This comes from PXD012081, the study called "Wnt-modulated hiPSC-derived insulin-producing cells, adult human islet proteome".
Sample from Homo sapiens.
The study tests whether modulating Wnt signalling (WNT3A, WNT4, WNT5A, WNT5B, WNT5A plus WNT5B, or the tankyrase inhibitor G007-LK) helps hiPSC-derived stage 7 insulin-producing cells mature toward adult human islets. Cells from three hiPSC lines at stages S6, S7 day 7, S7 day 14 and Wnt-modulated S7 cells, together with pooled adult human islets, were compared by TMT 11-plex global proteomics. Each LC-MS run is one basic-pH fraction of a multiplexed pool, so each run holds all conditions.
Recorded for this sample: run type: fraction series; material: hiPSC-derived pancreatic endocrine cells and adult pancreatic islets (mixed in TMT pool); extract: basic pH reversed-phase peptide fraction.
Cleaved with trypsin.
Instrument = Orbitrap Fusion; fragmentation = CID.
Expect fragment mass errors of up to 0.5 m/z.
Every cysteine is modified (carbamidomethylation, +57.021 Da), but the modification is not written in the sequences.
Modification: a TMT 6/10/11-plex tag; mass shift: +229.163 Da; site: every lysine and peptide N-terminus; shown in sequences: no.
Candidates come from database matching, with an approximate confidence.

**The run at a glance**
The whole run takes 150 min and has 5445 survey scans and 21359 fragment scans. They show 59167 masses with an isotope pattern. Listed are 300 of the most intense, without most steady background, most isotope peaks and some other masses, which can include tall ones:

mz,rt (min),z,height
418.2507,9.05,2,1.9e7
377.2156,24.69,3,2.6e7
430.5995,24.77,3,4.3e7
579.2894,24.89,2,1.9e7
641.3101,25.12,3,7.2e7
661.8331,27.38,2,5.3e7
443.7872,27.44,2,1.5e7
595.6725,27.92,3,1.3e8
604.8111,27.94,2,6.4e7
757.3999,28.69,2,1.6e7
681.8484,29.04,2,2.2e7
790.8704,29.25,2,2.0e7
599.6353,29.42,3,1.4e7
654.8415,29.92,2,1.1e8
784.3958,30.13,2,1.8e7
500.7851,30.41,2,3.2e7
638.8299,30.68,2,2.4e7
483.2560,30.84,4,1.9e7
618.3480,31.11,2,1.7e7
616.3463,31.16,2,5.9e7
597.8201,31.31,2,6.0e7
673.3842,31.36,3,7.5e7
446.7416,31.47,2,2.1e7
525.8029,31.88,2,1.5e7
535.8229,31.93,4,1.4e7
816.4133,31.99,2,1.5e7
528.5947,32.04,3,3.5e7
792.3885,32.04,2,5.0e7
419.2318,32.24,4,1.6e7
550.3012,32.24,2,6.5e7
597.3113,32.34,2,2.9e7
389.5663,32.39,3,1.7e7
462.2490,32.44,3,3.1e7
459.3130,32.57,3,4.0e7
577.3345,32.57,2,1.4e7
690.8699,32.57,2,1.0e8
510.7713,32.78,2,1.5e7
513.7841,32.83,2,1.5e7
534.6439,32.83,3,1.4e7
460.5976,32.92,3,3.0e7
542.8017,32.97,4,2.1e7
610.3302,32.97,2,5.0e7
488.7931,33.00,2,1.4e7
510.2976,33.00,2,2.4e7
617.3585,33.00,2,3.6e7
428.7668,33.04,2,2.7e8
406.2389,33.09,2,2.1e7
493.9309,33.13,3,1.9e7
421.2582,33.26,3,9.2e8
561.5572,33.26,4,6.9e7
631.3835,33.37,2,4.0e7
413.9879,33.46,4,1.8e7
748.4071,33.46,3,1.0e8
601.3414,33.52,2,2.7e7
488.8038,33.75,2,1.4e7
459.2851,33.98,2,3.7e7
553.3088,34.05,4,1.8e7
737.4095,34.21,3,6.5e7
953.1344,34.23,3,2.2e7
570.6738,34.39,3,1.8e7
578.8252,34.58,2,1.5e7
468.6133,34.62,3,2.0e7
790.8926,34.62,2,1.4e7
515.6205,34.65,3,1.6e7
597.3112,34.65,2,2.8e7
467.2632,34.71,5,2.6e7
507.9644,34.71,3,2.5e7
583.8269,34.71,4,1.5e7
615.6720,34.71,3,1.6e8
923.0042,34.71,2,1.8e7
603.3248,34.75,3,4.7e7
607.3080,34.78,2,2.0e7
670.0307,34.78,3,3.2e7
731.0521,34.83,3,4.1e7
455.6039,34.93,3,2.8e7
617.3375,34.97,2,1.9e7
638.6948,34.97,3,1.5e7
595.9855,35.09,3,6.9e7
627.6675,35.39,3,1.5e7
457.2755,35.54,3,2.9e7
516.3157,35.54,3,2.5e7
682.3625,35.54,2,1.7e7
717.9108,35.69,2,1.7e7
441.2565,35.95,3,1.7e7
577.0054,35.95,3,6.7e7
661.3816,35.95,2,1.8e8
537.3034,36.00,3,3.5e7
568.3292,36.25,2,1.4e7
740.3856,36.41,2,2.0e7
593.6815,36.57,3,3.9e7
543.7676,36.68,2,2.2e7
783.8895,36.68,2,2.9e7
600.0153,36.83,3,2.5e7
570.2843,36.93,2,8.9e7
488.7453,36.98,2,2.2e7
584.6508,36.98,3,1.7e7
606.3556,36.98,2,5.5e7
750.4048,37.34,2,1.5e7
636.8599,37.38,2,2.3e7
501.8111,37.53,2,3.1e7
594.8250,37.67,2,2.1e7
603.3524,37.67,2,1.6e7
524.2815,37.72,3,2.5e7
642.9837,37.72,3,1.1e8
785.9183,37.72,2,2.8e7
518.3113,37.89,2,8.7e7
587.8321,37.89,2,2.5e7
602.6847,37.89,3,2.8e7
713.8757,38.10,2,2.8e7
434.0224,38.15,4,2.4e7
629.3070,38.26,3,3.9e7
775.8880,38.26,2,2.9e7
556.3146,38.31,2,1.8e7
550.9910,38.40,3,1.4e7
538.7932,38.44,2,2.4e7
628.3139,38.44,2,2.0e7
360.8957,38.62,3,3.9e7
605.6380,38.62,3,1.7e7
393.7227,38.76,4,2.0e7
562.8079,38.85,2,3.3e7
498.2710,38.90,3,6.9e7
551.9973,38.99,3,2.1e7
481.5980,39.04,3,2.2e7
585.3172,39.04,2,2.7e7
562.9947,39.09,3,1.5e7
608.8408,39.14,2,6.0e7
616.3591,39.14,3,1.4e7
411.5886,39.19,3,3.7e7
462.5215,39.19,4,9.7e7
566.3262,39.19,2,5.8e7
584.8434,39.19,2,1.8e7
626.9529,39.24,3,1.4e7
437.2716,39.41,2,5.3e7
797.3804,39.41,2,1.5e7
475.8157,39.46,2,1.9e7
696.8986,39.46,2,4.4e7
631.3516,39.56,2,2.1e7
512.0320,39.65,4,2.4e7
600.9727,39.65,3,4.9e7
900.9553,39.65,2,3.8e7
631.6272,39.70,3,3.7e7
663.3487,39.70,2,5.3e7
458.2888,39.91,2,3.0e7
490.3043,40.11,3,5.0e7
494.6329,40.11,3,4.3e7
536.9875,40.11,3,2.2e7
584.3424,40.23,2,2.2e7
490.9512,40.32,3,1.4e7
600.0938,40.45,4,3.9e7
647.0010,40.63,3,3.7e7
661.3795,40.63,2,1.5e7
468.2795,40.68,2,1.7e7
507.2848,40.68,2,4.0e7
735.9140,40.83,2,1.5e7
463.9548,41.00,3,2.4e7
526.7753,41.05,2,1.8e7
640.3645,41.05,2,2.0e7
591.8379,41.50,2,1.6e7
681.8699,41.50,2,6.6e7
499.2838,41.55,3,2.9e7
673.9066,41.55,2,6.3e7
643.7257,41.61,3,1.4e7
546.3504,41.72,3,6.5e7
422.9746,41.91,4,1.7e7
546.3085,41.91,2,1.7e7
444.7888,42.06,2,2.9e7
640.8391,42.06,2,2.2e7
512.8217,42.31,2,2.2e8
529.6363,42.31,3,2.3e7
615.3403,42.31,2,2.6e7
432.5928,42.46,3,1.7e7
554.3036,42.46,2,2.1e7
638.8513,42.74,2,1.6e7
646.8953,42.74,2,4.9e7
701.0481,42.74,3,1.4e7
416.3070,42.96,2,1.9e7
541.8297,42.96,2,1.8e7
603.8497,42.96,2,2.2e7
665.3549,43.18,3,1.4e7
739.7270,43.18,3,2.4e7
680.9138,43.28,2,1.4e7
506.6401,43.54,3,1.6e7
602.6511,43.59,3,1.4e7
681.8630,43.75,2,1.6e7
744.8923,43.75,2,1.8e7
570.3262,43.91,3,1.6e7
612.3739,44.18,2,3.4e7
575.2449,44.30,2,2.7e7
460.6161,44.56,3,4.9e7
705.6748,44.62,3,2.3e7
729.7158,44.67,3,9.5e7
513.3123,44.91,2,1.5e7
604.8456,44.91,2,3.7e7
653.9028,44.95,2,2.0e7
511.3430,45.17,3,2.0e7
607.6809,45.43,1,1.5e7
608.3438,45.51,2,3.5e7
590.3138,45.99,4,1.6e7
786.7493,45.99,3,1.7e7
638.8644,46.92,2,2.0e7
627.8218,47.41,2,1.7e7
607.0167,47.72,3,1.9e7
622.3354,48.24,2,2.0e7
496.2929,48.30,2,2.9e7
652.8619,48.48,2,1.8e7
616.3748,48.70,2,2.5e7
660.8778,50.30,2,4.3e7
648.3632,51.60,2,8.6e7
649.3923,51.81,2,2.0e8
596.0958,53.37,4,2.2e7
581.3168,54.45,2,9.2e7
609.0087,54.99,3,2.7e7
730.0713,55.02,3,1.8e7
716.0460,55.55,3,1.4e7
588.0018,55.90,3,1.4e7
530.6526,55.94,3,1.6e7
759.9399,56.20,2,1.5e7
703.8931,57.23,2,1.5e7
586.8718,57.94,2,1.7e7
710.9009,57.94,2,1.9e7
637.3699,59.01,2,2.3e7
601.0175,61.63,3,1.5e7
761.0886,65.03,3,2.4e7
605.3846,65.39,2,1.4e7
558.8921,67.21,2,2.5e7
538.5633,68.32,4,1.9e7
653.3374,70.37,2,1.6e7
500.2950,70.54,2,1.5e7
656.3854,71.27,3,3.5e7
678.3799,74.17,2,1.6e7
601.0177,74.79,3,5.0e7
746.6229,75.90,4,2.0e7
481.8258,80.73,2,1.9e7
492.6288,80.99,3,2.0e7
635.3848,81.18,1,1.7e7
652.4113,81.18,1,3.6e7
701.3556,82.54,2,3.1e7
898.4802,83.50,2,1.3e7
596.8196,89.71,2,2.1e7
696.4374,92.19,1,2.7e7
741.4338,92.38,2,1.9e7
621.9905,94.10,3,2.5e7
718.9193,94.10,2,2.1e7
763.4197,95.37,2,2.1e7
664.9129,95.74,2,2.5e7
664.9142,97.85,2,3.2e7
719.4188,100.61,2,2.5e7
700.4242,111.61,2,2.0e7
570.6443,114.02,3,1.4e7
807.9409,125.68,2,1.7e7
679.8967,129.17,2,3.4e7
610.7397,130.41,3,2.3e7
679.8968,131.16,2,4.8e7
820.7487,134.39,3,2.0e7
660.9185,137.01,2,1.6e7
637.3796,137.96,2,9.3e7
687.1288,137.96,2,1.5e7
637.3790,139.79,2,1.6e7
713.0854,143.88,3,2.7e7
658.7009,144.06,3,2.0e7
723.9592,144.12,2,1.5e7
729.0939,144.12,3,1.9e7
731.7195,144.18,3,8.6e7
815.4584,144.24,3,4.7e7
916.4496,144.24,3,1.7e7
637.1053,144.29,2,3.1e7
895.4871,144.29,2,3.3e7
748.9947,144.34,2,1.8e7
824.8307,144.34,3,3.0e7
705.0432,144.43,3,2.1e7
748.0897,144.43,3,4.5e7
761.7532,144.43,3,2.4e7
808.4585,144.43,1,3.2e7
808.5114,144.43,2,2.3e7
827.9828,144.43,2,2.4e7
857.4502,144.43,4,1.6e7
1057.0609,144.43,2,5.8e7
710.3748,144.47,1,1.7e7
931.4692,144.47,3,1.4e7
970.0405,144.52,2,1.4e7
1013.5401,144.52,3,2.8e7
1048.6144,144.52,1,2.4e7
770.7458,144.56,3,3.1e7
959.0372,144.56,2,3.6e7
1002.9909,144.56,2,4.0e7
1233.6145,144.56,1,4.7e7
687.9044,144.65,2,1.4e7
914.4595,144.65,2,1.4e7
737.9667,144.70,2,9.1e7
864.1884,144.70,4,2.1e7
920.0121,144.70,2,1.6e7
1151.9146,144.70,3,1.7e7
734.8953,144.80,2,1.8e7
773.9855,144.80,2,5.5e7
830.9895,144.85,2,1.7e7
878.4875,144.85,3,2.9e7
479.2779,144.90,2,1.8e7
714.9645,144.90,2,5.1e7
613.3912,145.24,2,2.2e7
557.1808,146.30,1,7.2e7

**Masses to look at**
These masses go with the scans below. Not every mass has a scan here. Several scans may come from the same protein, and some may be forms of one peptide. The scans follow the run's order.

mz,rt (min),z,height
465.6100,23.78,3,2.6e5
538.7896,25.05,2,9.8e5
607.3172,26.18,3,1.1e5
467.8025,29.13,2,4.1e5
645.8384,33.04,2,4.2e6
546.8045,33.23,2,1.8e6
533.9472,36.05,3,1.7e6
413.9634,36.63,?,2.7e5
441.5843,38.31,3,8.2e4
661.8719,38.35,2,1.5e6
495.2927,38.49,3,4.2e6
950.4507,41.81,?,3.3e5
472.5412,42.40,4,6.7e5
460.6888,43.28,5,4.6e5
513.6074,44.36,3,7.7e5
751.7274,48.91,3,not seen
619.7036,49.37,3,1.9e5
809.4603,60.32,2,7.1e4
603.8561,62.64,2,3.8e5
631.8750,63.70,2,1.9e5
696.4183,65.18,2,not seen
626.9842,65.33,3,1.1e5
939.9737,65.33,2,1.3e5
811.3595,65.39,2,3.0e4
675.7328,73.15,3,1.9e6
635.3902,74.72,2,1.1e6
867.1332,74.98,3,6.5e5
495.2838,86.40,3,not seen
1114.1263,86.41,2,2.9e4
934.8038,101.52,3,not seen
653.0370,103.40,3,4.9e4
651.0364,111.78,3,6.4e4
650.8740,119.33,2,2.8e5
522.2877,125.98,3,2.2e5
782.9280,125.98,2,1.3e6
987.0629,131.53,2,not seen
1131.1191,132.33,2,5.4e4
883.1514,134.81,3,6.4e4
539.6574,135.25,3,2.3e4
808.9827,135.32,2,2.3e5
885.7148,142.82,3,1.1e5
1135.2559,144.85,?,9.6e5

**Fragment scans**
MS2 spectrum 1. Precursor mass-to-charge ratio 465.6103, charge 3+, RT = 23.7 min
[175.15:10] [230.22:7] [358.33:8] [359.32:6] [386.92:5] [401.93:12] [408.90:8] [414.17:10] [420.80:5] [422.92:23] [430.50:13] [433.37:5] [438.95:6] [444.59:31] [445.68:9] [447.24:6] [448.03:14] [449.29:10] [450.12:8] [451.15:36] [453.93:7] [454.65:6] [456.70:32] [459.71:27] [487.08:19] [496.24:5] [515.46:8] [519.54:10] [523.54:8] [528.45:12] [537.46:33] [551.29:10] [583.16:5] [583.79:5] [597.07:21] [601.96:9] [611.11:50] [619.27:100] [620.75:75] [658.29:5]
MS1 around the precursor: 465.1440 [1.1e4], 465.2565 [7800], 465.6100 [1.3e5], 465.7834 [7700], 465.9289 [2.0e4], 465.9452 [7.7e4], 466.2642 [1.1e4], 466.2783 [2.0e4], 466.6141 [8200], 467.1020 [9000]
Peak assignments: y1 (175.15), b1 or b2 2+ (358.33), b3 2+ (422.92), precursor-H2O 3+ (459.71), b4 2+ (487.08), y6 2+ (519.54), b5-H2O 2+ (528.45), b5 2+ (537.46), y4 (551.29), b6-H2O 2+ (601.96), b6 2+ (611.11)
Sequence: QKEQTFR
Estimated probability: 0.95
Source protein: 2-hydroxyacyl-CoA lyase 2 (ILVBL, A1L0T0)

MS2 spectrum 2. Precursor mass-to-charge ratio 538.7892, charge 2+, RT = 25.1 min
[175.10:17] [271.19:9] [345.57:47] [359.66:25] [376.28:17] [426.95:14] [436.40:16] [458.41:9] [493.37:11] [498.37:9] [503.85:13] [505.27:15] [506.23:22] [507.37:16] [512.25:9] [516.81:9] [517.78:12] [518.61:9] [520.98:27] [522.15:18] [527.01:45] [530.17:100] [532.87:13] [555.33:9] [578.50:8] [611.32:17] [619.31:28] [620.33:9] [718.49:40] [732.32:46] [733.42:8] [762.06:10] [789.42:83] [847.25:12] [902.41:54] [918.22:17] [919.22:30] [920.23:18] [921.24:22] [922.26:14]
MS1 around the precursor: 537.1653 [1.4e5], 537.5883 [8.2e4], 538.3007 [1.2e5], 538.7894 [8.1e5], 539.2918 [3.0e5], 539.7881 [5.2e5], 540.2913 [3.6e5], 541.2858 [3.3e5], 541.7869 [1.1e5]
Peak assignments: y1 (175.10), y2-NH3 (271.19), y4 (458.41), b2 (505.27), precursor-H2O 2+ (530.17), y5-NH3 (555.33), b3 (619.31), b3 M+1 (620.33), b4 (718.49), y6 (732.32), y6 M+1 (733.42), b5 (789.42), b6 (902.41)
Sequence: DCNVAIR
Estimated probability: 0.99
Source protein: WASH complex subunit 5 (WASHC5, Q12768)

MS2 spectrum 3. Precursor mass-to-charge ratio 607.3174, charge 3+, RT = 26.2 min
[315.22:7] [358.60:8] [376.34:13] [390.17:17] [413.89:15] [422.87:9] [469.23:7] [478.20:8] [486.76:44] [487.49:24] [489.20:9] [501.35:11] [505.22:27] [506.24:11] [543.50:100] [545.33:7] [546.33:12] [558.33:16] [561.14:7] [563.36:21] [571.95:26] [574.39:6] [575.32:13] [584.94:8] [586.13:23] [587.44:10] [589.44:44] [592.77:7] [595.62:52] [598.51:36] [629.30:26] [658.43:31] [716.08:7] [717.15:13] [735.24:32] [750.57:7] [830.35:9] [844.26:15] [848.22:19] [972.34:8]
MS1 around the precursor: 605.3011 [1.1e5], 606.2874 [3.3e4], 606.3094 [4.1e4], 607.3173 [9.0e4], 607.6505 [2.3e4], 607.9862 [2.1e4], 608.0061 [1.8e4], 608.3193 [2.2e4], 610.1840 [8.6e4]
Peak assignments: b4 2+ (315.22), y3 (390.17), b6 2+ (422.87), b7 2+ (486.76), y8 2+ (489.20), b3 (501.35), y4 (505.22), y4 M+1 (506.24), b8 2+ (543.50), y10-H2O 2+ (587.44), b4 (629.30), b10 2+ (658.43), y6-H2O (717.15), y6 (735.24), b12-H2O 2+ (750.57), y7-H2O (830.35), b6 (844.26), y7 (848.22), b7 (972.34)
Sequence: TVAQSQQLETN(+0.98)SQR
Estimated probability: 0.85
Alternatives: TVAQSQQLETNSQ(+0.98)R - 0.05
The doubt is over which residue is modified.
Source protein: Replication factor C subunit 3 (RFC3, P40938)

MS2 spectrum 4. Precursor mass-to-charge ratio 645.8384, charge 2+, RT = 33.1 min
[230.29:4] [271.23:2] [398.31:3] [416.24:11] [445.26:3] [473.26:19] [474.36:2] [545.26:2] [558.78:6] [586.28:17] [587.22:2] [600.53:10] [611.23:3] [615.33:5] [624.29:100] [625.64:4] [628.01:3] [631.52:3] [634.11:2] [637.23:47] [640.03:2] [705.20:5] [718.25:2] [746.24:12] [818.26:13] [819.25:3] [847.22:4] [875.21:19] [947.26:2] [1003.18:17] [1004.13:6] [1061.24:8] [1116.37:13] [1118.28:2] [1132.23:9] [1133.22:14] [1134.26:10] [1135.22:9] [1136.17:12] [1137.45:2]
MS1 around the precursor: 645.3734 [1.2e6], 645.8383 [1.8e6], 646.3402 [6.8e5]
Peak assignments: y3 (416.24), a3 (445.26), b3 (473.26), b3 M+1 (474.36), y4 (545.26), b4 (586.28), b4 M+1 (587.22), y5 (705.20), a5 (718.25), b5 (746.24), y6 (818.26), y6 M+1 (819.25), a6 (847.22), b6 (875.21), y7 (947.26), b7 (1003.18), b7 M+1 (1004.13), b8 (1116.37)
Sequence: GGEICEQLR
Estimated probability: 0.99
Source protein: Valine--tRNA ligase, mitochondrial (VARS2, Q5ST30)

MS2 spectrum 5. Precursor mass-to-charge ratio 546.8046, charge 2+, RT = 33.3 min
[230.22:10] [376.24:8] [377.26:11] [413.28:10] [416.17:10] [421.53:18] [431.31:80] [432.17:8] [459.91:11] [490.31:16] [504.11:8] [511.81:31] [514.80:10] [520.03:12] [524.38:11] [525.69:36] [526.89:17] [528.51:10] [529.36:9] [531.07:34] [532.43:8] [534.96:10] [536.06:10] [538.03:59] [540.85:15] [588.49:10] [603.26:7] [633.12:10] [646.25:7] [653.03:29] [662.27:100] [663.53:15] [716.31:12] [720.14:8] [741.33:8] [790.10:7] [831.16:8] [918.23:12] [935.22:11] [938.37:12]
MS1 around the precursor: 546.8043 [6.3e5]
Peak assignments: b1 (377.26), y3-H2O (413.28), y3 (431.31), y3 M+1 (432.17), b2 (490.31), precursor-H2O 2+ (538.03), y5 (603.26), b4 (662.27), y6 (716.31)
Sequence: FLGDQQR
Estimated probability: 0.98
Source protein: Lysine-specific demethylase 3A (KDM3A, Q9Y4C1)

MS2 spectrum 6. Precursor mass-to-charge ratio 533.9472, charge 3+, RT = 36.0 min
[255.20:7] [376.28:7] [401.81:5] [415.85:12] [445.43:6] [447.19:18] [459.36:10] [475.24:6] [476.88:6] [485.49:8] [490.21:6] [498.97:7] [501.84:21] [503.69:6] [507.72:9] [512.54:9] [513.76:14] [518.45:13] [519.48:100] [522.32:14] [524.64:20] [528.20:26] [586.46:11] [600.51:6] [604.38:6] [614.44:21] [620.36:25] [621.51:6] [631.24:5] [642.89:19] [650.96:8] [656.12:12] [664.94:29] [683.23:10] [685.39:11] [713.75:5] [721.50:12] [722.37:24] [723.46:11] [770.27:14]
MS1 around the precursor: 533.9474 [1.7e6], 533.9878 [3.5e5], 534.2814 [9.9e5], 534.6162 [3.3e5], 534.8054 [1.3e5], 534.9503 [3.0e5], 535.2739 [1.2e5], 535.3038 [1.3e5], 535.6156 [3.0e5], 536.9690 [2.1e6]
Peak assignments: y2-NH3 (255.20), b5 2+ (415.85), b6 2+ (459.36), y8-H2O 2+ (490.21), b8 2+ (614.44), b9 2+ (664.94), y5 (683.23), b4-NH3 (685.39), y6 (770.27)
Sequence: RCGVQSFYTPR
Estimated probability: 0.99
Source protein: Centromere protein V (CENPV, Q7Z7K6)

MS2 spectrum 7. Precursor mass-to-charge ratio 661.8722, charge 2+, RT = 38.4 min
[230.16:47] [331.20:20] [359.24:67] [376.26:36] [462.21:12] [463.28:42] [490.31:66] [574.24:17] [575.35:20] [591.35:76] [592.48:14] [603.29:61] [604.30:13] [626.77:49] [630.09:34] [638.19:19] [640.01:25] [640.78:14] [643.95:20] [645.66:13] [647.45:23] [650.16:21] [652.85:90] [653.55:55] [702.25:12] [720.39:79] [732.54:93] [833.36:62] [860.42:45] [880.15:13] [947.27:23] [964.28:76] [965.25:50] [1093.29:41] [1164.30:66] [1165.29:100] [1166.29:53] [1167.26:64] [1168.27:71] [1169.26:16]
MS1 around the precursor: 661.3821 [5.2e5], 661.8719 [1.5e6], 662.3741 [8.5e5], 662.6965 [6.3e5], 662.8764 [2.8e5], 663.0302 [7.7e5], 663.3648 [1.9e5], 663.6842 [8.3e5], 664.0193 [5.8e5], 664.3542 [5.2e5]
Peak assignments: a1 (331.20), b1 (359.24), y1 (376.26), a2 (462.21), y2 (463.28), b2 (490.31), y3-NH3 (574.24), a3 (575.35), y3 (591.35), y3 M+1 (592.48), b3 (603.29), b3 M+1 (604.30), precursor-H2O 2+ (652.85), y4 (720.39), y5 (833.36), b5 (860.42)
Sequence: EMLQ(+0.98)QSK
Estimated probability: 0.95
Source protein: Heat shock protein HSP 90-beta (HSP90AB1, P08238) (or a close relative)

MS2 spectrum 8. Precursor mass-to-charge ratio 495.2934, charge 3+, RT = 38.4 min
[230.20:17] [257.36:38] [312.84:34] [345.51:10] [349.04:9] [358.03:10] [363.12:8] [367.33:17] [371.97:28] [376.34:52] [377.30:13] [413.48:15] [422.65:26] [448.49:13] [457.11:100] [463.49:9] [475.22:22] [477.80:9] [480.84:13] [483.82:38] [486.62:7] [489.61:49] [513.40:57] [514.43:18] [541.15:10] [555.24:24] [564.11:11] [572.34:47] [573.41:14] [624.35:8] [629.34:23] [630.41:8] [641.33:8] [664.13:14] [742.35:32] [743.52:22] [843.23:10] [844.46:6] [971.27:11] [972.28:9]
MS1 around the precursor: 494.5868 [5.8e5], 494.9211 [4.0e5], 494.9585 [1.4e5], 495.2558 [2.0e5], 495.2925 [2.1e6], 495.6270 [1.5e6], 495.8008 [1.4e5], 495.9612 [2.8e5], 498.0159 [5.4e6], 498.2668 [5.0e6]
Peak assignments: y2 2+ (257.36), y4 2+ or b5 2+ (371.97), y1 (376.34), y1 M+1 (377.30), b6-H2O 2+ (413.48), b6 2+ (422.65), y6 2+ or b2 (457.11), b7 2+ (486.62), precursor-H2O 3+ (489.61), y2 (513.40), b3-NH3 or b8 2+ (555.24), b3 (572.34), b3 M+1 (573.41), y3-NH3 (624.35), b4 (629.34), b4 M+1 (630.41), y3 (641.33), y4 or b5 (742.35)
Sequence: NIN(+0.98)GITQHK
Estimated probability: 0.95
Alternatives: N(+0.98)INGITQHK - 0.05
The doubt is over which residue is modified.
Source protein: Serrate RNA effector molecule homolog (SRRT, Q9BXP5)

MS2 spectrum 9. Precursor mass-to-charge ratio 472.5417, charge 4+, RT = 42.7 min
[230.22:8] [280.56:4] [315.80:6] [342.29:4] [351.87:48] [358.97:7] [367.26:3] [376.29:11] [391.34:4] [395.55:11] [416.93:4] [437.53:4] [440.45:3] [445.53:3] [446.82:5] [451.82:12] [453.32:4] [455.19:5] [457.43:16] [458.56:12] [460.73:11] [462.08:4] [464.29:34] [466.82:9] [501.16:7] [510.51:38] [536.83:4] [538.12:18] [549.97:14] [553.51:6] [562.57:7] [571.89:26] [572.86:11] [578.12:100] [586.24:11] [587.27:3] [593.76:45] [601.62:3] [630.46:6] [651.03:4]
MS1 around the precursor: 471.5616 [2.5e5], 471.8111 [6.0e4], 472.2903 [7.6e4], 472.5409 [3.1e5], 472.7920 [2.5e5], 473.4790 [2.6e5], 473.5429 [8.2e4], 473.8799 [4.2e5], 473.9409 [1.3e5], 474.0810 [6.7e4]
Peak assignments: b2 2+ (351.87), b3 2+ (395.55), b7 3+ (510.51), y7 2+ (549.97), b9 3+ (571.89), b6 2+ (586.24), y8 2+ (593.76), y9 2+ (651.03)
Sequence: KDSPWVKPSR
Estimated probability: 0.98
Source protein: Histone-lysine N-methyltransferase EHMT2 (EHMT2, Q96KQ7)

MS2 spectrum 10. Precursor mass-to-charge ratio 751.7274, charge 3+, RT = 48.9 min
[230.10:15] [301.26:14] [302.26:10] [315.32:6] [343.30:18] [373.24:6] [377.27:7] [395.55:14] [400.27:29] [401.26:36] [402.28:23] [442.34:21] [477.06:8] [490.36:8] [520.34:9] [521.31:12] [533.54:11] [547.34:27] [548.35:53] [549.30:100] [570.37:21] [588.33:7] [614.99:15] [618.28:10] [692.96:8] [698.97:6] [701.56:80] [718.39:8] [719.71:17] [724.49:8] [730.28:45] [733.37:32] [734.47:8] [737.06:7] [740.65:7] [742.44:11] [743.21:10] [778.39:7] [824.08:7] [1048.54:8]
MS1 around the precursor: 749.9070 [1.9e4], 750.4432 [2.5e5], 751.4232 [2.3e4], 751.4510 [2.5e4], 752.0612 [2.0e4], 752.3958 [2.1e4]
Peak assignments: b3 2+ (395.55), b4 2+ or y2 (477.06), b5 2+ (533.54), y3-H2O (588.33), b6 2+ (614.99), y5 (778.39), b5-NH3 (1048.54)
Sequence: KSDYLYSCGDETK
Estimated probability: 0.90
Source protein: Sprouty-related, EVH1 domain-containing protein 1 (SPRED1, Q7Z699)

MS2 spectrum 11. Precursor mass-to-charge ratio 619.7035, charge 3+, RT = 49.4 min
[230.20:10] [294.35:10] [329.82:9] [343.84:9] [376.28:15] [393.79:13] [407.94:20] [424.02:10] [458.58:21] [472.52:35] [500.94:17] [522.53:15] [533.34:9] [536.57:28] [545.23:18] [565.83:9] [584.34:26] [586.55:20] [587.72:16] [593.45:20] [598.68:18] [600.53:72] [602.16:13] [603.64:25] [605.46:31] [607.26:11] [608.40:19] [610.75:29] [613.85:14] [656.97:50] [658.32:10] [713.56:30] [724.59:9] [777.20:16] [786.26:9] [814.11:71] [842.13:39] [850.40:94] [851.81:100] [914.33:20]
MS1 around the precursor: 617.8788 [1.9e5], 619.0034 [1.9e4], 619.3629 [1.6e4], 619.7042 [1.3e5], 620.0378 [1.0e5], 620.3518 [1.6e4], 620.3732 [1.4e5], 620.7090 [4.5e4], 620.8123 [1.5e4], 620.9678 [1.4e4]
Peak assignments: b1 2+ (294.35), y5 2+ (329.82), b2 2+ (343.84), y6 2+ (393.79), b3 2+ (407.94), b4 2+ (472.52), b5 2+ (500.94), y9 2+ (522.53), b6 2+ (536.57), y4 (545.23), y10 2+ (586.55), b7 2+ (600.53), precursor-H2O 3+ (613.85), b8 2+ (656.97), y5 (658.32), b9 2+ (713.56), y6 (786.26), b11 2+ (842.13), y8 (914.33)
Sequence: KVQEGAQILQER
Estimated probability: 0.99
Source protein: E3 ubiquitin-protein ligase TRIM62 (TRIM62, Q9BVG3)

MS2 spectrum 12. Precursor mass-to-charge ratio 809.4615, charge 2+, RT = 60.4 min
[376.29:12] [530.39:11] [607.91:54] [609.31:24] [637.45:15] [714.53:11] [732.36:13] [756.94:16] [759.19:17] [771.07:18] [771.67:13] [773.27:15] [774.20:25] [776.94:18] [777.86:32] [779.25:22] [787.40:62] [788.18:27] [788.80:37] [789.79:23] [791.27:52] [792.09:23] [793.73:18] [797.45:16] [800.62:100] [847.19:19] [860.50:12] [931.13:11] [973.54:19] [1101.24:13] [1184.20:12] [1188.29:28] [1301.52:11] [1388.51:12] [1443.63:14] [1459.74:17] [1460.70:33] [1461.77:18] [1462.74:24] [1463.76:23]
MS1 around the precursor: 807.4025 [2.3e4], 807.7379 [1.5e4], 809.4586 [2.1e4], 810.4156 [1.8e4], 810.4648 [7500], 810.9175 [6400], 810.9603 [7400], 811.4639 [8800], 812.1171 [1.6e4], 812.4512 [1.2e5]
Peak assignments: b5 (759.19), precursor-H2O 2+ (800.62), b6 (860.50), b7 (931.13), y9 (973.54), y10 (1101.24), y11 (1188.29), y12 (1301.52), b12 (1443.63)
Sequence: SLSQNTATQGLLR
Estimated probability: 0.99
Source protein: Growth/differentiation factor 10 (GDF10, P55107)

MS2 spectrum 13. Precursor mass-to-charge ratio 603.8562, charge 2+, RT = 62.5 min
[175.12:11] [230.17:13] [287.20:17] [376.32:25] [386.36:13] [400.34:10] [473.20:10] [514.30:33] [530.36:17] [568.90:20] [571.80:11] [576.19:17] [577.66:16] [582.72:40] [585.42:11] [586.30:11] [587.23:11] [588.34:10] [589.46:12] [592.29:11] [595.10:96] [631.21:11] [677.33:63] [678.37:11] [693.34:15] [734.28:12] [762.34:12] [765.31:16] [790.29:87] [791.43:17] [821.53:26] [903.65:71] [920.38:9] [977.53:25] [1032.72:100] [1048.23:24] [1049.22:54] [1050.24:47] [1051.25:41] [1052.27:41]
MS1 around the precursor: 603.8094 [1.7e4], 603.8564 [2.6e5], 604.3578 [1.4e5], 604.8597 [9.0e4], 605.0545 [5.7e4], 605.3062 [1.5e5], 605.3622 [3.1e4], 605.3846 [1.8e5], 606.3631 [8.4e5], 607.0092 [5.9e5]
Peak assignments: y1 (175.12), b1 (287.20), b2 (386.36), b3 (514.30), y4 (530.36), precursor-H2O 2+ (595.10), b4 (677.33), b4 M+1 (678.37), y5 (693.34), b5 (790.29), b5 M+1 (791.43), y6 (821.53), b6 (903.65), y7 (920.38), b7 (1032.72)
Sequence: GVQYLIER
Estimated probability: 0.99
Source protein: IQ motif and SEC7 domain-containing protein 1 (IQSEC1, Q6DN90)

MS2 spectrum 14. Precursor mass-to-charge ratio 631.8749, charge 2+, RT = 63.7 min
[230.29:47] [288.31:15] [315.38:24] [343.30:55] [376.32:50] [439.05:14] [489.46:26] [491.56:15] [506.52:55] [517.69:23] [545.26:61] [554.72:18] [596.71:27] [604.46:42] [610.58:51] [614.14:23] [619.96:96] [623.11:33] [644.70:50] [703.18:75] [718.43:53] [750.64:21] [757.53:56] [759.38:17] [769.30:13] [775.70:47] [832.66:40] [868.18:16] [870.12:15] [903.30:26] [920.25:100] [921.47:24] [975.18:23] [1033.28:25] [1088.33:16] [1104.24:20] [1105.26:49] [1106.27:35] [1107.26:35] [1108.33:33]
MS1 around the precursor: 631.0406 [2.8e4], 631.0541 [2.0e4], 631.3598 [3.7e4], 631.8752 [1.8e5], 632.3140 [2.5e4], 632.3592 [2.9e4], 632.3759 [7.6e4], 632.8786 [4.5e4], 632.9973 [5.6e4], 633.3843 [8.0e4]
Peak assignments: a1 (315.38), b1 (343.30), b2 (506.52), y6 (545.26), precursor-H2O 2+ (623.11), y7 (644.70), b4 (718.43), y8 (757.53), b5 (775.70), b6 (832.66)
Sequence: LYLVGGAQGR
Estimated probability: 0.99
Source protein: Ephrin-B3 (EFNB3, Q15768)

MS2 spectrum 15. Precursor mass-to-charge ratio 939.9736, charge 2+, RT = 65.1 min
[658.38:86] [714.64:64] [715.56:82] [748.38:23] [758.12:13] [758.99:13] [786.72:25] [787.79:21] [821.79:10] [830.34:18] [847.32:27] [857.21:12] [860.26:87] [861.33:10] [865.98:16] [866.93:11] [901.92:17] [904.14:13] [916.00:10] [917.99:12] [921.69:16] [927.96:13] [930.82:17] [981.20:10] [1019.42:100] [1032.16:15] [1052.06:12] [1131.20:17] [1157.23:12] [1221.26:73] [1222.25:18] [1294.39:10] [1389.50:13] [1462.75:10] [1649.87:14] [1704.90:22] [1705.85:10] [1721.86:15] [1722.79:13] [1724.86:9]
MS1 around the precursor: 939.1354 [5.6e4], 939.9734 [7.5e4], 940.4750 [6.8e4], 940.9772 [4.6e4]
Peak assignments: y5 (658.38), b5 (748.38), b6-NH3 (830.34), b6 (847.32), y7 (860.26), y7 M+1 (861.33), b7 (904.14), precursor-H2O 2+ (930.82), b8 (1019.42), y9 (1032.16), y10 (1131.20), b10 (1221.26), b10 M+1 (1222.25), y11 (1294.39), b12 (1462.75), b14 (1704.90), b14 M+1 (1705.85)
Sequence: PSGNYVGDSDLQLER
Estimated probability: 0.99
Source protein: Tubulin beta-3 chain (TUBB3, Q13509)

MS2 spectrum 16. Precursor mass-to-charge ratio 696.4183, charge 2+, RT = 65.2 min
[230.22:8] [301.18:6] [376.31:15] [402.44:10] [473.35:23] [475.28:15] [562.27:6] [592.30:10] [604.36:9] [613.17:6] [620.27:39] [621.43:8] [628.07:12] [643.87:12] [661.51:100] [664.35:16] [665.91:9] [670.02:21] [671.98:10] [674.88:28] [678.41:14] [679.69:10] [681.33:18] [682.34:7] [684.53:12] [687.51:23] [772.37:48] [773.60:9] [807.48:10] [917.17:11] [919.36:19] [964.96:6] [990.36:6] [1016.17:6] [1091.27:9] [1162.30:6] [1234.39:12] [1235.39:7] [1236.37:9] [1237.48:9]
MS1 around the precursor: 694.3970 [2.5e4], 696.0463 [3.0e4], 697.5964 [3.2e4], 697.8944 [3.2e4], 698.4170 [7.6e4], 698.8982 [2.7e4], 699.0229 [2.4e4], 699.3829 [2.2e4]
Peak assignments: b1 (301.18), y1 (376.31), b3 (473.35), y2 (475.28), a4 (592.30), y3 (604.36), b4 (620.27), b4 M+1 (621.43), precursor-H2O 2+ (687.51), y5 (772.37), y6 (919.36), y7 (990.36)
Sequence: ATAFPAEVK
Estimated probability: 0.99
Source protein: Dedicator of cytokinesis protein 11 (DOCK11, Q5JSL3)

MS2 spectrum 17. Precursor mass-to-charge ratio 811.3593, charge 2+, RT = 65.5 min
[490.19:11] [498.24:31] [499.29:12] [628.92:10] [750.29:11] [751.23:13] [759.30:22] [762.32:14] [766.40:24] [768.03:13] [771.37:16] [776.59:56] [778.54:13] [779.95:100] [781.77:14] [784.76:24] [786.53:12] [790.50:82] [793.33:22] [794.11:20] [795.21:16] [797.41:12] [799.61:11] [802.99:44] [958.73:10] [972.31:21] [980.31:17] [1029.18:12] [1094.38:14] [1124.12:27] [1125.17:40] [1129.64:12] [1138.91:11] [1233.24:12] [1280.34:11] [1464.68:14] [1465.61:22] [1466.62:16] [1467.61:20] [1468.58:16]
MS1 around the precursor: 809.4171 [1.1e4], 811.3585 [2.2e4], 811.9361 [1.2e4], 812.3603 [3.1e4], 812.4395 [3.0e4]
Peak assignments: y3 (498.24), y3 M+1 (499.29), b5 (750.29)
Sequence: CGFGVCVDCYR
Estimated probability: 0.60
Source protein: Lysine-specific demethylase 3A (KDM3A, Q9Y4C1), if the peptide is right

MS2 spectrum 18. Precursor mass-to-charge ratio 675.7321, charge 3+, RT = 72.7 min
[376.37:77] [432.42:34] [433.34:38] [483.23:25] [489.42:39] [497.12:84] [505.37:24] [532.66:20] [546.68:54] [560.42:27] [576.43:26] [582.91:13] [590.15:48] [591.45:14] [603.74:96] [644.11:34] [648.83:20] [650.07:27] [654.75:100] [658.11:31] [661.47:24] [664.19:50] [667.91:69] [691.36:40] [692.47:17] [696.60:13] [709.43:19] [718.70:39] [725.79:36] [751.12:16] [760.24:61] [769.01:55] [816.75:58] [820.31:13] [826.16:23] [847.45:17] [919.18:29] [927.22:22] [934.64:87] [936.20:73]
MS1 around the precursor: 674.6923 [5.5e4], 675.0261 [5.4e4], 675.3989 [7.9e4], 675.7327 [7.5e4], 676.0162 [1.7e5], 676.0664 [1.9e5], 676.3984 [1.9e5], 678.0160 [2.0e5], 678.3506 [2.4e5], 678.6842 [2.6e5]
Peak assignments: y1 (376.37), b3 2+ (432.42), y2 (489.42), b4 2+ (497.12), b5 2+ (546.68), b6 2+ (603.74), b7 2+ (667.91), y4 (691.36), y4 M+1 (692.47), b8-H2O 2+ (709.43), b8 2+ (718.70), b9 2+ (769.01), y6 (934.64)
Sequence: KFEEVNETTLK
Estimated probability: 0.99
Source protein: P2X purinoceptor 3 (P2RX3, P56373)

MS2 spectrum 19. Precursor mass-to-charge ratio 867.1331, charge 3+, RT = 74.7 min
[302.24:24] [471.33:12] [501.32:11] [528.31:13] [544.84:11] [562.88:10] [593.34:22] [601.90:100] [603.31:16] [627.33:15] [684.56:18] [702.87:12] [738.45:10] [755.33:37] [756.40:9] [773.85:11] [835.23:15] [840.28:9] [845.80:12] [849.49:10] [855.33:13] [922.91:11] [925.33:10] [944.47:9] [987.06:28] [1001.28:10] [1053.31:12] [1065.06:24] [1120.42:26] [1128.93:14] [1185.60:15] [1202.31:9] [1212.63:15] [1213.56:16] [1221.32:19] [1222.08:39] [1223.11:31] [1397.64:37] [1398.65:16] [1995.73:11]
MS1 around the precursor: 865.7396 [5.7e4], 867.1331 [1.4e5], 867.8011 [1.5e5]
Peak assignments: y3 2+ (302.24), b2 (471.33), y7 2+ (501.32), b3 (528.31), y8 2+ (544.84), b10 2+ (562.88), y9 2+ (601.90), y3 (603.31), b4 (627.33), b5 (684.56), y11 2+ (702.87), y12 2+ or b6-NH3 (738.45), b6 (755.33), y13 2+ (773.85), y16 2+ (922.91), b8 (925.33), y6 (944.47), y18 2+ (987.06), y7 (1001.28), b9 (1053.31), y20 2+ (1065.06), y21 2+ (1128.93), y9-NH3 (1185.60), y9 (1202.31), b21 2+ (1213.56), b13 (1397.64), b13 M+1 (1398.65)
Sequence: LQGVGALGQAASDNSGPEDAKR
Estimated probability: 0.99
Source protein: BOS complex subunit NOMO2 (NOMO2, Q5JPE7) (or a close relative)

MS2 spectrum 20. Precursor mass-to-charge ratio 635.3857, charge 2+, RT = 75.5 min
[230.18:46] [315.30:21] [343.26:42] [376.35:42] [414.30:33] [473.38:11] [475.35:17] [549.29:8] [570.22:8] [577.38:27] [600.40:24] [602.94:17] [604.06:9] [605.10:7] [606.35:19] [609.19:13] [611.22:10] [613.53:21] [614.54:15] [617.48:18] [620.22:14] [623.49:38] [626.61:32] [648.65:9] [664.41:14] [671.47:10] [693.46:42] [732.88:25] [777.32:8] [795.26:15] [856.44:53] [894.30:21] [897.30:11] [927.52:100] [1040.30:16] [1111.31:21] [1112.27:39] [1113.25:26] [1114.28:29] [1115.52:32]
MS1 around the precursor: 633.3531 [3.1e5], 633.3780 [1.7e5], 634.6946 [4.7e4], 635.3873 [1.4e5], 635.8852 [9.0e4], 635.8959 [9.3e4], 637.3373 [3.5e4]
Peak assignments: a1 (315.30), b1 (343.26), y1 (376.35), b2 (414.30), y2 (475.35), a3 (549.29), b3 (577.38), y3 (606.35), precursor-H2O 2+ (626.61), b4 (664.41), y4 (693.46), b5-H2O (777.32), y5 (856.44), y6 (927.52)
Sequence: IAYSMVK
Estimated probability: 0.99
Source protein: Mitochondrial inner membrane m-AAA protease component paraplegin (SPG7, Q9UQ90)

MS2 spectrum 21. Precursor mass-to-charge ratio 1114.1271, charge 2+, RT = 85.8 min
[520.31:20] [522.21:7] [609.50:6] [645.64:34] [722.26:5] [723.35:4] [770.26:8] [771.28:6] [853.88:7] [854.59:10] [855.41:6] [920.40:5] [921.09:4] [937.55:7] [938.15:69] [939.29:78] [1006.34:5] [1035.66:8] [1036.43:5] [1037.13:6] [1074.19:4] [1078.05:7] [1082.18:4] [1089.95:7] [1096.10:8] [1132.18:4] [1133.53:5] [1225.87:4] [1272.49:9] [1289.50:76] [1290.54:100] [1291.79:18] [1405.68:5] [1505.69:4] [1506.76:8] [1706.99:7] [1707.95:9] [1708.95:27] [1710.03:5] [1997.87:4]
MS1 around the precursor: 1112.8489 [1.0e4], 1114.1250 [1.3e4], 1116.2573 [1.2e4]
Peak assignments: y3 (520.31), b2 (522.21), b3 (609.50), y8 2+ (645.64), b4 (722.26), b11 2+ (854.59), b6-H2O (920.40), b6 (938.15), b7 (1035.66), y8 (1289.50), y10 (1505.69), b11 (1707.95)
Sequence: YESLTDPSKLDSGK
Estimated probability: 0.90
Source protein: Heat shock protein HSP 90-beta (HSP90AB1, P08238) (or a close relative)

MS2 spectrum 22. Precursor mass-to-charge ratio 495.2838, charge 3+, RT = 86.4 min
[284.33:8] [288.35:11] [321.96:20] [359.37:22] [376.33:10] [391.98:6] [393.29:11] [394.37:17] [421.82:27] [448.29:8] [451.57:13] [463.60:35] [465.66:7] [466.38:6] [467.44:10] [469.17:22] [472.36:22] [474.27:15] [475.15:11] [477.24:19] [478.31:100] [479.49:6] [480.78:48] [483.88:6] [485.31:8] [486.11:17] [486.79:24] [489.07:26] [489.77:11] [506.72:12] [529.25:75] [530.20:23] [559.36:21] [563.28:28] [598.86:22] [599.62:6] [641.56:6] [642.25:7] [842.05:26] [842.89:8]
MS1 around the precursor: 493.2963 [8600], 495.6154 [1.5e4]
Peak assignments: y2 (288.35), y6 2+ (321.96), y3 or b1 (359.37), b6 2+ (421.82), y9 2+ (463.60), y4 (472.36), b7 2+ (478.31), b8 2+ (506.72), y5 (529.25), y5 M+1 (530.20), b3 (559.36), y11 2+ or b9 2+ (563.28), b10 2+ (598.86)
Sequence: EAEPGELGIALR
Estimated probability: 0.98
Source protein: Ephrin-B3 (EFNB3, Q15768)

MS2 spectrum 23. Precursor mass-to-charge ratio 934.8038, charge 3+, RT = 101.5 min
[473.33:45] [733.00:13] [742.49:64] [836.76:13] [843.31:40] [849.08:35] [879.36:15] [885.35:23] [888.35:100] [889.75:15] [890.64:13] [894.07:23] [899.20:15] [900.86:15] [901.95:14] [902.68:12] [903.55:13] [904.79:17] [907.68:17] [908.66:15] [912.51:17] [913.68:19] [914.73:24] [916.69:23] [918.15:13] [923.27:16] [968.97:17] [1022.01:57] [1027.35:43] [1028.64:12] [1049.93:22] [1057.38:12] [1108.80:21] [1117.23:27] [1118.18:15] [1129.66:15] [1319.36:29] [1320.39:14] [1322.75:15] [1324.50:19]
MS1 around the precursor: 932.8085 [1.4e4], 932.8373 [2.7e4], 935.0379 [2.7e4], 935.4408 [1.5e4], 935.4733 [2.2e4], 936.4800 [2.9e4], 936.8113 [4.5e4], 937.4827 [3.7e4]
Peak assignments: y2 (473.33), y12 2+ (742.49), y6 (843.31), b14-H2O 2+ (879.36), b14 2+ (888.35), y15 2+ (900.86), y17 2+ (1022.01), y8 (1027.35), y18 2+ (1057.38), b19 2+ (1108.80), b8 (1117.23), b8 M+1 (1118.18), b10 (1319.36), b10 M+1 (1320.39)
Sequence: GICEALEDSDGRQDSPAGELPK
Estimated probability: 0.90
Source protein: Matrilin-2 (MATN2, O00339)

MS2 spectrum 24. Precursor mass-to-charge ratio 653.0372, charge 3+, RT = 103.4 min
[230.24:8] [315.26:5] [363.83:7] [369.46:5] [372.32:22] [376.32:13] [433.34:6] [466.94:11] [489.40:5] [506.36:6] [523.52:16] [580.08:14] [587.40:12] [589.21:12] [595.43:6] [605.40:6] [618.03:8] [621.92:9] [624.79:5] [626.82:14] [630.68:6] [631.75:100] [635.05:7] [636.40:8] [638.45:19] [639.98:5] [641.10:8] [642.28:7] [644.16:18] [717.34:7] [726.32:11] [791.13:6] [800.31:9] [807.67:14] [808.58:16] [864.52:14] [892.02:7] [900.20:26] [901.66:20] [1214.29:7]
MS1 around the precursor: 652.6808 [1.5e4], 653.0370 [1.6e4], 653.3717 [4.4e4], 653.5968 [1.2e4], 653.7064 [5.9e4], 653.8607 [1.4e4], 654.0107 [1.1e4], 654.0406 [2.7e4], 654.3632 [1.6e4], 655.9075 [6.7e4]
Peak assignments: y4 2+ (372.32), y1 (376.32), b2 (506.36), b3-H2O (587.40), y8 2+ (595.43), b3 (605.40), y10-H2O 2+ (717.34), y10 2+ or y4-NH3 (726.32)
Sequence: IYVYSFPDNPRK
Estimated probability: 0.99
Source protein: WD repeat domain phosphoinositide-interacting protein 4 (WDR45, Q9Y484)

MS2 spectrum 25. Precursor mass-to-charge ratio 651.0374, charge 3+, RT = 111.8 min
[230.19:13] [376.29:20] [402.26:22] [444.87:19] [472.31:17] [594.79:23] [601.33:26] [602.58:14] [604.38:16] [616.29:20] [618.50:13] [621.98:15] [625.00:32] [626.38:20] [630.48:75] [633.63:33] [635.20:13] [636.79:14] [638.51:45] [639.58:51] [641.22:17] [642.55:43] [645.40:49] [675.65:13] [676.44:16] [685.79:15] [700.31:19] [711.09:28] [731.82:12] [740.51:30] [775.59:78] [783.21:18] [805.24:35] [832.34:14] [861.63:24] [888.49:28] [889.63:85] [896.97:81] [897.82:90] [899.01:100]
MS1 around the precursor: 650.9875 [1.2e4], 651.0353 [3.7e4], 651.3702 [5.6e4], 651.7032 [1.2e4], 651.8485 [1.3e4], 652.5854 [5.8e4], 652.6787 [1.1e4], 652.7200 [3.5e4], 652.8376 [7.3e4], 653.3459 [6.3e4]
Peak assignments: y3 (402.26), b2 (472.31), b3 (601.33), y8 2+ (626.38), precursor-H2O 3+ (645.40), b4 (700.31), b8 2+ (711.09), y10 2+ (740.51), b9 2+ (775.59), y11 2+ (805.24), b10 2+ (832.34), y5 (888.49)
Sequence: LEEVFSEKELNR
Estimated probability: 0.99
Source protein: Geranylgeranyl transferase type-1 subunit beta (PGGT1B, P53609)

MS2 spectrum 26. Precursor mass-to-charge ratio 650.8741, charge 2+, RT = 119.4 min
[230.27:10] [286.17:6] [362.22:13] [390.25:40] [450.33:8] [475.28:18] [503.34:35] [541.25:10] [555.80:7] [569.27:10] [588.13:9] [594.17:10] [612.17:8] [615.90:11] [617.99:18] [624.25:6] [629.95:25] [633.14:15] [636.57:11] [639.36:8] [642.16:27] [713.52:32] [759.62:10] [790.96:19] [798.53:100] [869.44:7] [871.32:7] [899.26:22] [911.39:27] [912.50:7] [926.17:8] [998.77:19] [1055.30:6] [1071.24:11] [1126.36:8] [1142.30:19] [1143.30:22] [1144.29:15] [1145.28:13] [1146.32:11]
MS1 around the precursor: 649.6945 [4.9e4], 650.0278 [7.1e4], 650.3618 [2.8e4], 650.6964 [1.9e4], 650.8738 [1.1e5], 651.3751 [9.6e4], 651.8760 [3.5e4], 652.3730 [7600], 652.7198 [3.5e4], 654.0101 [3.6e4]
Peak assignments: y3-NH3 (286.17), a1 (362.22), b1 (390.25), a2 (475.28), b2 (503.34), precursor-H2O 2+ (642.16), b4 (713.52), y7 (798.53)
Sequence: CIPLWVGAR
Estimated probability: 0.99
Source protein: BOS complex subunit TMEM147 (TMEM147, Q9BVK8)

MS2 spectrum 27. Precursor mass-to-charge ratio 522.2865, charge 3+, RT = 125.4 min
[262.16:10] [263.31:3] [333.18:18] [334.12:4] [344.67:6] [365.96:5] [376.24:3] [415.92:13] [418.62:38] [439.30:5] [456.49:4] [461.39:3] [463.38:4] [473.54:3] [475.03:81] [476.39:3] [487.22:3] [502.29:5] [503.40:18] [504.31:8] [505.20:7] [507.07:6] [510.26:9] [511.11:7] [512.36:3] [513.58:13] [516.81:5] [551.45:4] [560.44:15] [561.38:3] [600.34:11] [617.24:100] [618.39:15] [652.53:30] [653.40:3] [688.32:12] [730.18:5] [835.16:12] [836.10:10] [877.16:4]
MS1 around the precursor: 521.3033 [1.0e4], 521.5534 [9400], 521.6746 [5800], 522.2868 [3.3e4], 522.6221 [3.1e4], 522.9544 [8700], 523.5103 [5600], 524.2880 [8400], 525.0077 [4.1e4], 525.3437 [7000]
Peak assignments: y2 (262.16), y3 (333.18), y7 2+ (365.96), y8 2+ (439.30), b6 2+ (475.03), y9 2+ or b7 2+ (503.40), y6-NH3 (600.34), y6 (617.24), y6 M+1 (618.39), b10 2+ (652.53), b4 (688.32), b5 (835.16)
Sequence: CGLQFLGNIASR
Estimated probability: 0.99
Source protein: Ataxin-10 (ATXN10, Q9UBB4)

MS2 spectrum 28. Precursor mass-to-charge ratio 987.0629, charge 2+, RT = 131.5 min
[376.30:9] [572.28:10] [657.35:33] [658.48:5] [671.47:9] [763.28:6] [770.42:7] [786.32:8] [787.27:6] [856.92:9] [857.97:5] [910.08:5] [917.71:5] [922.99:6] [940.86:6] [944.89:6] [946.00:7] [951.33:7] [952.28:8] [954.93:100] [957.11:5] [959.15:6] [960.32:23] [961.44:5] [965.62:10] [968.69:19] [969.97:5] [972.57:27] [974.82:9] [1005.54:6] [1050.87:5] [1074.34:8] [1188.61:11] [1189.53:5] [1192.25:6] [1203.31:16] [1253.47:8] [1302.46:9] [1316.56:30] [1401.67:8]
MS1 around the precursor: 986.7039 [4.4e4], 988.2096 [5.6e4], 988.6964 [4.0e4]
Peak assignments: y1 (376.30), b3 (572.28), y4 (657.35), y4 M+1 (658.48), b4 (671.47), y5 (770.42), b7 (1074.34), y8 (1188.61), y8 M+1 (1189.53), b8 (1203.31), y9 (1302.46), b9 (1316.56), y10 (1401.67)
Sequence: TLQVNCEEIPALK
Estimated probability: 0.99
Source protein: Lysine-specific demethylase 3A (KDM3A, Q9Y4C1)

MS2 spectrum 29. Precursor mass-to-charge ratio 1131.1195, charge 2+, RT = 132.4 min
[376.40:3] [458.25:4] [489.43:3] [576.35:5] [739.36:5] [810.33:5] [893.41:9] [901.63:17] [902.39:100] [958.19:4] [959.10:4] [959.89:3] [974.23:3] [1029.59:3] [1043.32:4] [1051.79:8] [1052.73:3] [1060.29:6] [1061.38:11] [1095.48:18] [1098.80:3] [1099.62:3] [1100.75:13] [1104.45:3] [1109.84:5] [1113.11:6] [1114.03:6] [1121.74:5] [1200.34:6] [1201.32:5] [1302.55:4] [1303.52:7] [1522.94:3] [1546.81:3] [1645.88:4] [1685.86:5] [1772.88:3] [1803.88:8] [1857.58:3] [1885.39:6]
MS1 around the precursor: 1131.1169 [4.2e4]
Peak assignments: y1 (376.40), b2 (458.25), y2 (489.43), y3 (576.35), y4 (739.36), y5 (810.33), y13-H2O 2+ (893.41), y13 2+ (902.39), y9 (1302.55), y11 (1546.81), b13 (1772.88), y13 (1803.88)
Sequence: IDTRN(+0.98)ELESYAYSLK
Estimated probability: 0.65
Alternatives: IDTRNELESYAYSLK as its M+1 isotope - 0.25
A deamidated peptide is hard to tell from a heavier isotope of the unmodified one.
Source protein: Endoplasmic reticulum chaperone BiP (HSPA5, P11021)

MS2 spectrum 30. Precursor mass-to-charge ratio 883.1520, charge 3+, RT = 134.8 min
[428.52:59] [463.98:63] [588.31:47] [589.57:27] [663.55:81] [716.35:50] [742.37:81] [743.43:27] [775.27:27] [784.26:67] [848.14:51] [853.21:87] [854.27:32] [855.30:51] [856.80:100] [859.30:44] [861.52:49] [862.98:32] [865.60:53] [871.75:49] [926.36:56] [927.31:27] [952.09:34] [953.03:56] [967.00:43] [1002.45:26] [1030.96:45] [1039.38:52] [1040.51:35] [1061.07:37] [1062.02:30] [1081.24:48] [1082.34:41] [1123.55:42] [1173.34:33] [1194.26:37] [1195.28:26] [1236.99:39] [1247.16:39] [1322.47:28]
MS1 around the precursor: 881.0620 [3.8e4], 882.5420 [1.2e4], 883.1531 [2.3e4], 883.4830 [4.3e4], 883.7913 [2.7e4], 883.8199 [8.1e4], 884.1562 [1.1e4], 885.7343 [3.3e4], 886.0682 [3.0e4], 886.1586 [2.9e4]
Peak assignments: y5 (588.31), b11 2+ (663.55), y6 (716.35), b5 (742.37), b5 M+1 (743.43), b13-H2O 2+ or b13-NH3 2+ (775.27), b13 2+ (784.26), b14 2+ (848.14), y7 (853.21), y7 M+1 (854.27), b6 (855.30), y15 2+ (861.52), b7 (926.36), b7 M+1 (927.31), y8 (952.09), b16 2+ (967.00), b17 2+ (1030.96), b8 (1039.38), b8 M+1 (1040.51), y9 (1081.24), y9 M+1 (1082.34), b19 2+ (1123.55), b20 2+ (1173.34), y10 (1194.26), y10 M+1 (1195.28), b21 2+ (1236.99), y11 (1322.47)
Sequence: ELAAQLALSQAQLEVHQGEVQR
Estimated probability: 0.99
Source protein: FYVE and coiled-coil domain-containing protein 1 (FYCO1, Q9BQS8)

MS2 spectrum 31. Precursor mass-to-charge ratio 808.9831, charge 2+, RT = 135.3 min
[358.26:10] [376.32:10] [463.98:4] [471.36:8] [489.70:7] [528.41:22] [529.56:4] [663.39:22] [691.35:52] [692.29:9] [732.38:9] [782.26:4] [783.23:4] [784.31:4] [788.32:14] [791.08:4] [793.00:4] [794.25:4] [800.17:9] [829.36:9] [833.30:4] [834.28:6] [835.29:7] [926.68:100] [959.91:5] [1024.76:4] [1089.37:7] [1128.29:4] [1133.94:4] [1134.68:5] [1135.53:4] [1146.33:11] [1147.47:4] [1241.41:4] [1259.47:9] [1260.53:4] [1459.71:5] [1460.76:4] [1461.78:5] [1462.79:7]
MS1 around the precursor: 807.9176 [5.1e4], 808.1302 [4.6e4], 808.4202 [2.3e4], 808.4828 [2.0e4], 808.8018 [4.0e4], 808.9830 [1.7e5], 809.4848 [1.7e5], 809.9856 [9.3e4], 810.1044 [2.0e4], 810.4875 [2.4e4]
Peak assignments: b1 or y1-H2O (358.26), y1 (376.32), y6 2+ (463.98), b2 (471.36), b3 (528.41), b3 M+1 (529.56), a4 (663.39), b4 (691.35), b4 M+1 (692.29), y4 (732.38), b5 (788.32), precursor-H2O 2+ (800.17), y5 (829.36), y6 (926.68), y8 (1146.33), y8 M+1 (1147.47), y9 (1259.47), y9 M+1 (1260.53)
Sequence: QLGYPPGWLK
Estimated probability: 0.99
Source protein: Zinc finger CCHC domain-containing protein 8 (ZCCHC8, Q6NZY4)

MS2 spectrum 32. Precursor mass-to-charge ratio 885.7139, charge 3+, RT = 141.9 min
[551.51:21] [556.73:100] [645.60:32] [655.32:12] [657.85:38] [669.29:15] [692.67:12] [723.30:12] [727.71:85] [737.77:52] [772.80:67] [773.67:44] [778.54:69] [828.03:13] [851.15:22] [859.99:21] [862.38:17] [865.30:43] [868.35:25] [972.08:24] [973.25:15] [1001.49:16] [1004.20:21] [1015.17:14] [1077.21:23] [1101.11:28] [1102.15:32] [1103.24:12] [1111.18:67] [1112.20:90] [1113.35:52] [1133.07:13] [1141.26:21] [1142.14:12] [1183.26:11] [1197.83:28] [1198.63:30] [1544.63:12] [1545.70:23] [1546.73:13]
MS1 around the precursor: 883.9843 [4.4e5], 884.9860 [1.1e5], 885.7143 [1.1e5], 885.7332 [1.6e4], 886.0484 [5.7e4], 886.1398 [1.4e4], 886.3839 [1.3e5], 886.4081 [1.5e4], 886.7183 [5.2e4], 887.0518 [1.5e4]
Peak assignments: b10 2+ (737.77), b11 2+ (772.80), b6 (972.08), b6 M+1 (973.25), b7 (1101.11), y9 (1111.18), b18 2+ (1183.26)
Sequence: YHDPDDEPDCAPPFDFAFDR
Estimated probability: 0.90
Source protein: Mitogen-activated protein kinase 7 (MAPK7, Q13164)

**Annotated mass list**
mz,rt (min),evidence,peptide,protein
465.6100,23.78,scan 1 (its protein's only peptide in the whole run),QKEQTFR,ILVBL (rests on one peptide)
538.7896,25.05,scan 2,DCNVAIR,WASHC5
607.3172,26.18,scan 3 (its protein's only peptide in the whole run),TVAQSQQLETN(+0.98)SQR (site uncertain),RFC3 (rests on one peptide)
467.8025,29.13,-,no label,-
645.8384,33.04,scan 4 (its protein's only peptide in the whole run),GGEICEQLR,VARS2 (rests on one peptide)
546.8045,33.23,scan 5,FLGDQQR,KDM3A
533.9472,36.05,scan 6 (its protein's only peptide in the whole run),RCGVQSFYTPR,CENPV (rests on one peptide)
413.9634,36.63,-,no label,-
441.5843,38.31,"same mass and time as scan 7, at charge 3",EMLQ(+0.98)QSK,HSP90AB1 (or a close relative)
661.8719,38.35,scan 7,EMLQ(+0.98)QSK,HSP90AB1 (or a close relative)
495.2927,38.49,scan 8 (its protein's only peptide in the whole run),NIN(+0.98)GITQHK (site uncertain),SRRT (rests on one peptide)
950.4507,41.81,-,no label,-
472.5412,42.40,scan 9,KDSPWVKPSR,EHMT2
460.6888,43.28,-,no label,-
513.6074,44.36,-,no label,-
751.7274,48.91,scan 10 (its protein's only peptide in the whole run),KSDYLYSCGDETK,SPRED1 (rests on one peptide)
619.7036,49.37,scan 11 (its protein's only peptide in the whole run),KVQEGAQILQER,TRIM62 (rests on one peptide)
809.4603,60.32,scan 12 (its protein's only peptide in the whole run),SLSQNTATQGLLR,GDF10 (rests on one peptide)
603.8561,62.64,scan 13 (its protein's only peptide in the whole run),GVQYLIER,IQSEC1 (rests on one peptide)
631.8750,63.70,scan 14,LYLVGGAQGR,EFNB3
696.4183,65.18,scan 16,ATAFPAEVK,DOCK11
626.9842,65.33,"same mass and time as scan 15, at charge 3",PSGNYVGDSDLQLER,TUBB3
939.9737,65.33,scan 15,PSGNYVGDSDLQLER,TUBB3
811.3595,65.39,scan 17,CGFGVCVDCYR (uncertain),"KDM3A, if the peptide is right"
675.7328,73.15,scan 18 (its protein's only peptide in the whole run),KFEEVNETTLK,P2RX3 (rests on one peptide)
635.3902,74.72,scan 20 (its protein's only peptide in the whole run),IAYSMVK,SPG7 (rests on one peptide)
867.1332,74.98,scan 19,LQGVGALGQAASDNSGPEDAKR,NOMO2 (or a close relative)
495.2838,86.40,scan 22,EAEPGELGIALR,EFNB3
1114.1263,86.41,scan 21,YESLTDPSKLDSGK,HSP90AB1 (or a close relative)
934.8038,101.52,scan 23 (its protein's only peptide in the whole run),GICEALEDSDGRQDSPAGELPK,MATN2 (rests on one peptide)
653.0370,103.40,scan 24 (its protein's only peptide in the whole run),IYVYSFPDNPRK,WDR45 (rests on one peptide)
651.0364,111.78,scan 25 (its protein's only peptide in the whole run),LEEVFSEKELNR,PGGT1B (rests on one peptide)
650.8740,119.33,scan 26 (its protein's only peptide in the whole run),CIPLWVGAR,TMEM147 (rests on one peptide)
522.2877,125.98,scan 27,CGLQFLGNIASR,ATXN10
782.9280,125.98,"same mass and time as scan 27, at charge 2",CGLQFLGNIASR,ATXN10
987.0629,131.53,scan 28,TLQVNCEEIPALK,KDM3A
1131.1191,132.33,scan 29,IDTRN(+0.98)ELESYAYSLK (uncertain),HSPA5
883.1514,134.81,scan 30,ELAAQLALSQAQLEVHQGEVQR,FYCO1
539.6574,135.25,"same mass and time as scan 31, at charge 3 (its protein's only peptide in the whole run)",QLGYPPGWLK,ZCCHC8 (rests on one peptide)
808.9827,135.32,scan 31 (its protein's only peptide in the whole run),QLGYPPGWLK,ZCCHC8 (rests on one peptide)
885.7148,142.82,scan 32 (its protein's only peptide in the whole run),YHDPDDEPDCAPPFDFAFDR,MAPK7 (rests on one peptide)
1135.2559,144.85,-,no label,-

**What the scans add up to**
- Scans 5 and 28: 2 peptides of Lysine-specific demethylase 3A (KDM3A, Q9Y4C1). These scans cover residues 133-139 and 220-232 of its 1321 residues. Scan 17 may belong here too.
- Scans 7 and 21: 2 peptides of Heat shock protein HSP 90-beta (HSP90AB1, P08238). These scans cover residues 56-69 and 393-399 of its 724 residues. Each could also come from a close relative.
- Scans 14 and 22: 2 peptides of Ephrin-B3 (EFNB3, Q15768). These scans cover residues 81-90 and 287-298 of its 340 residues.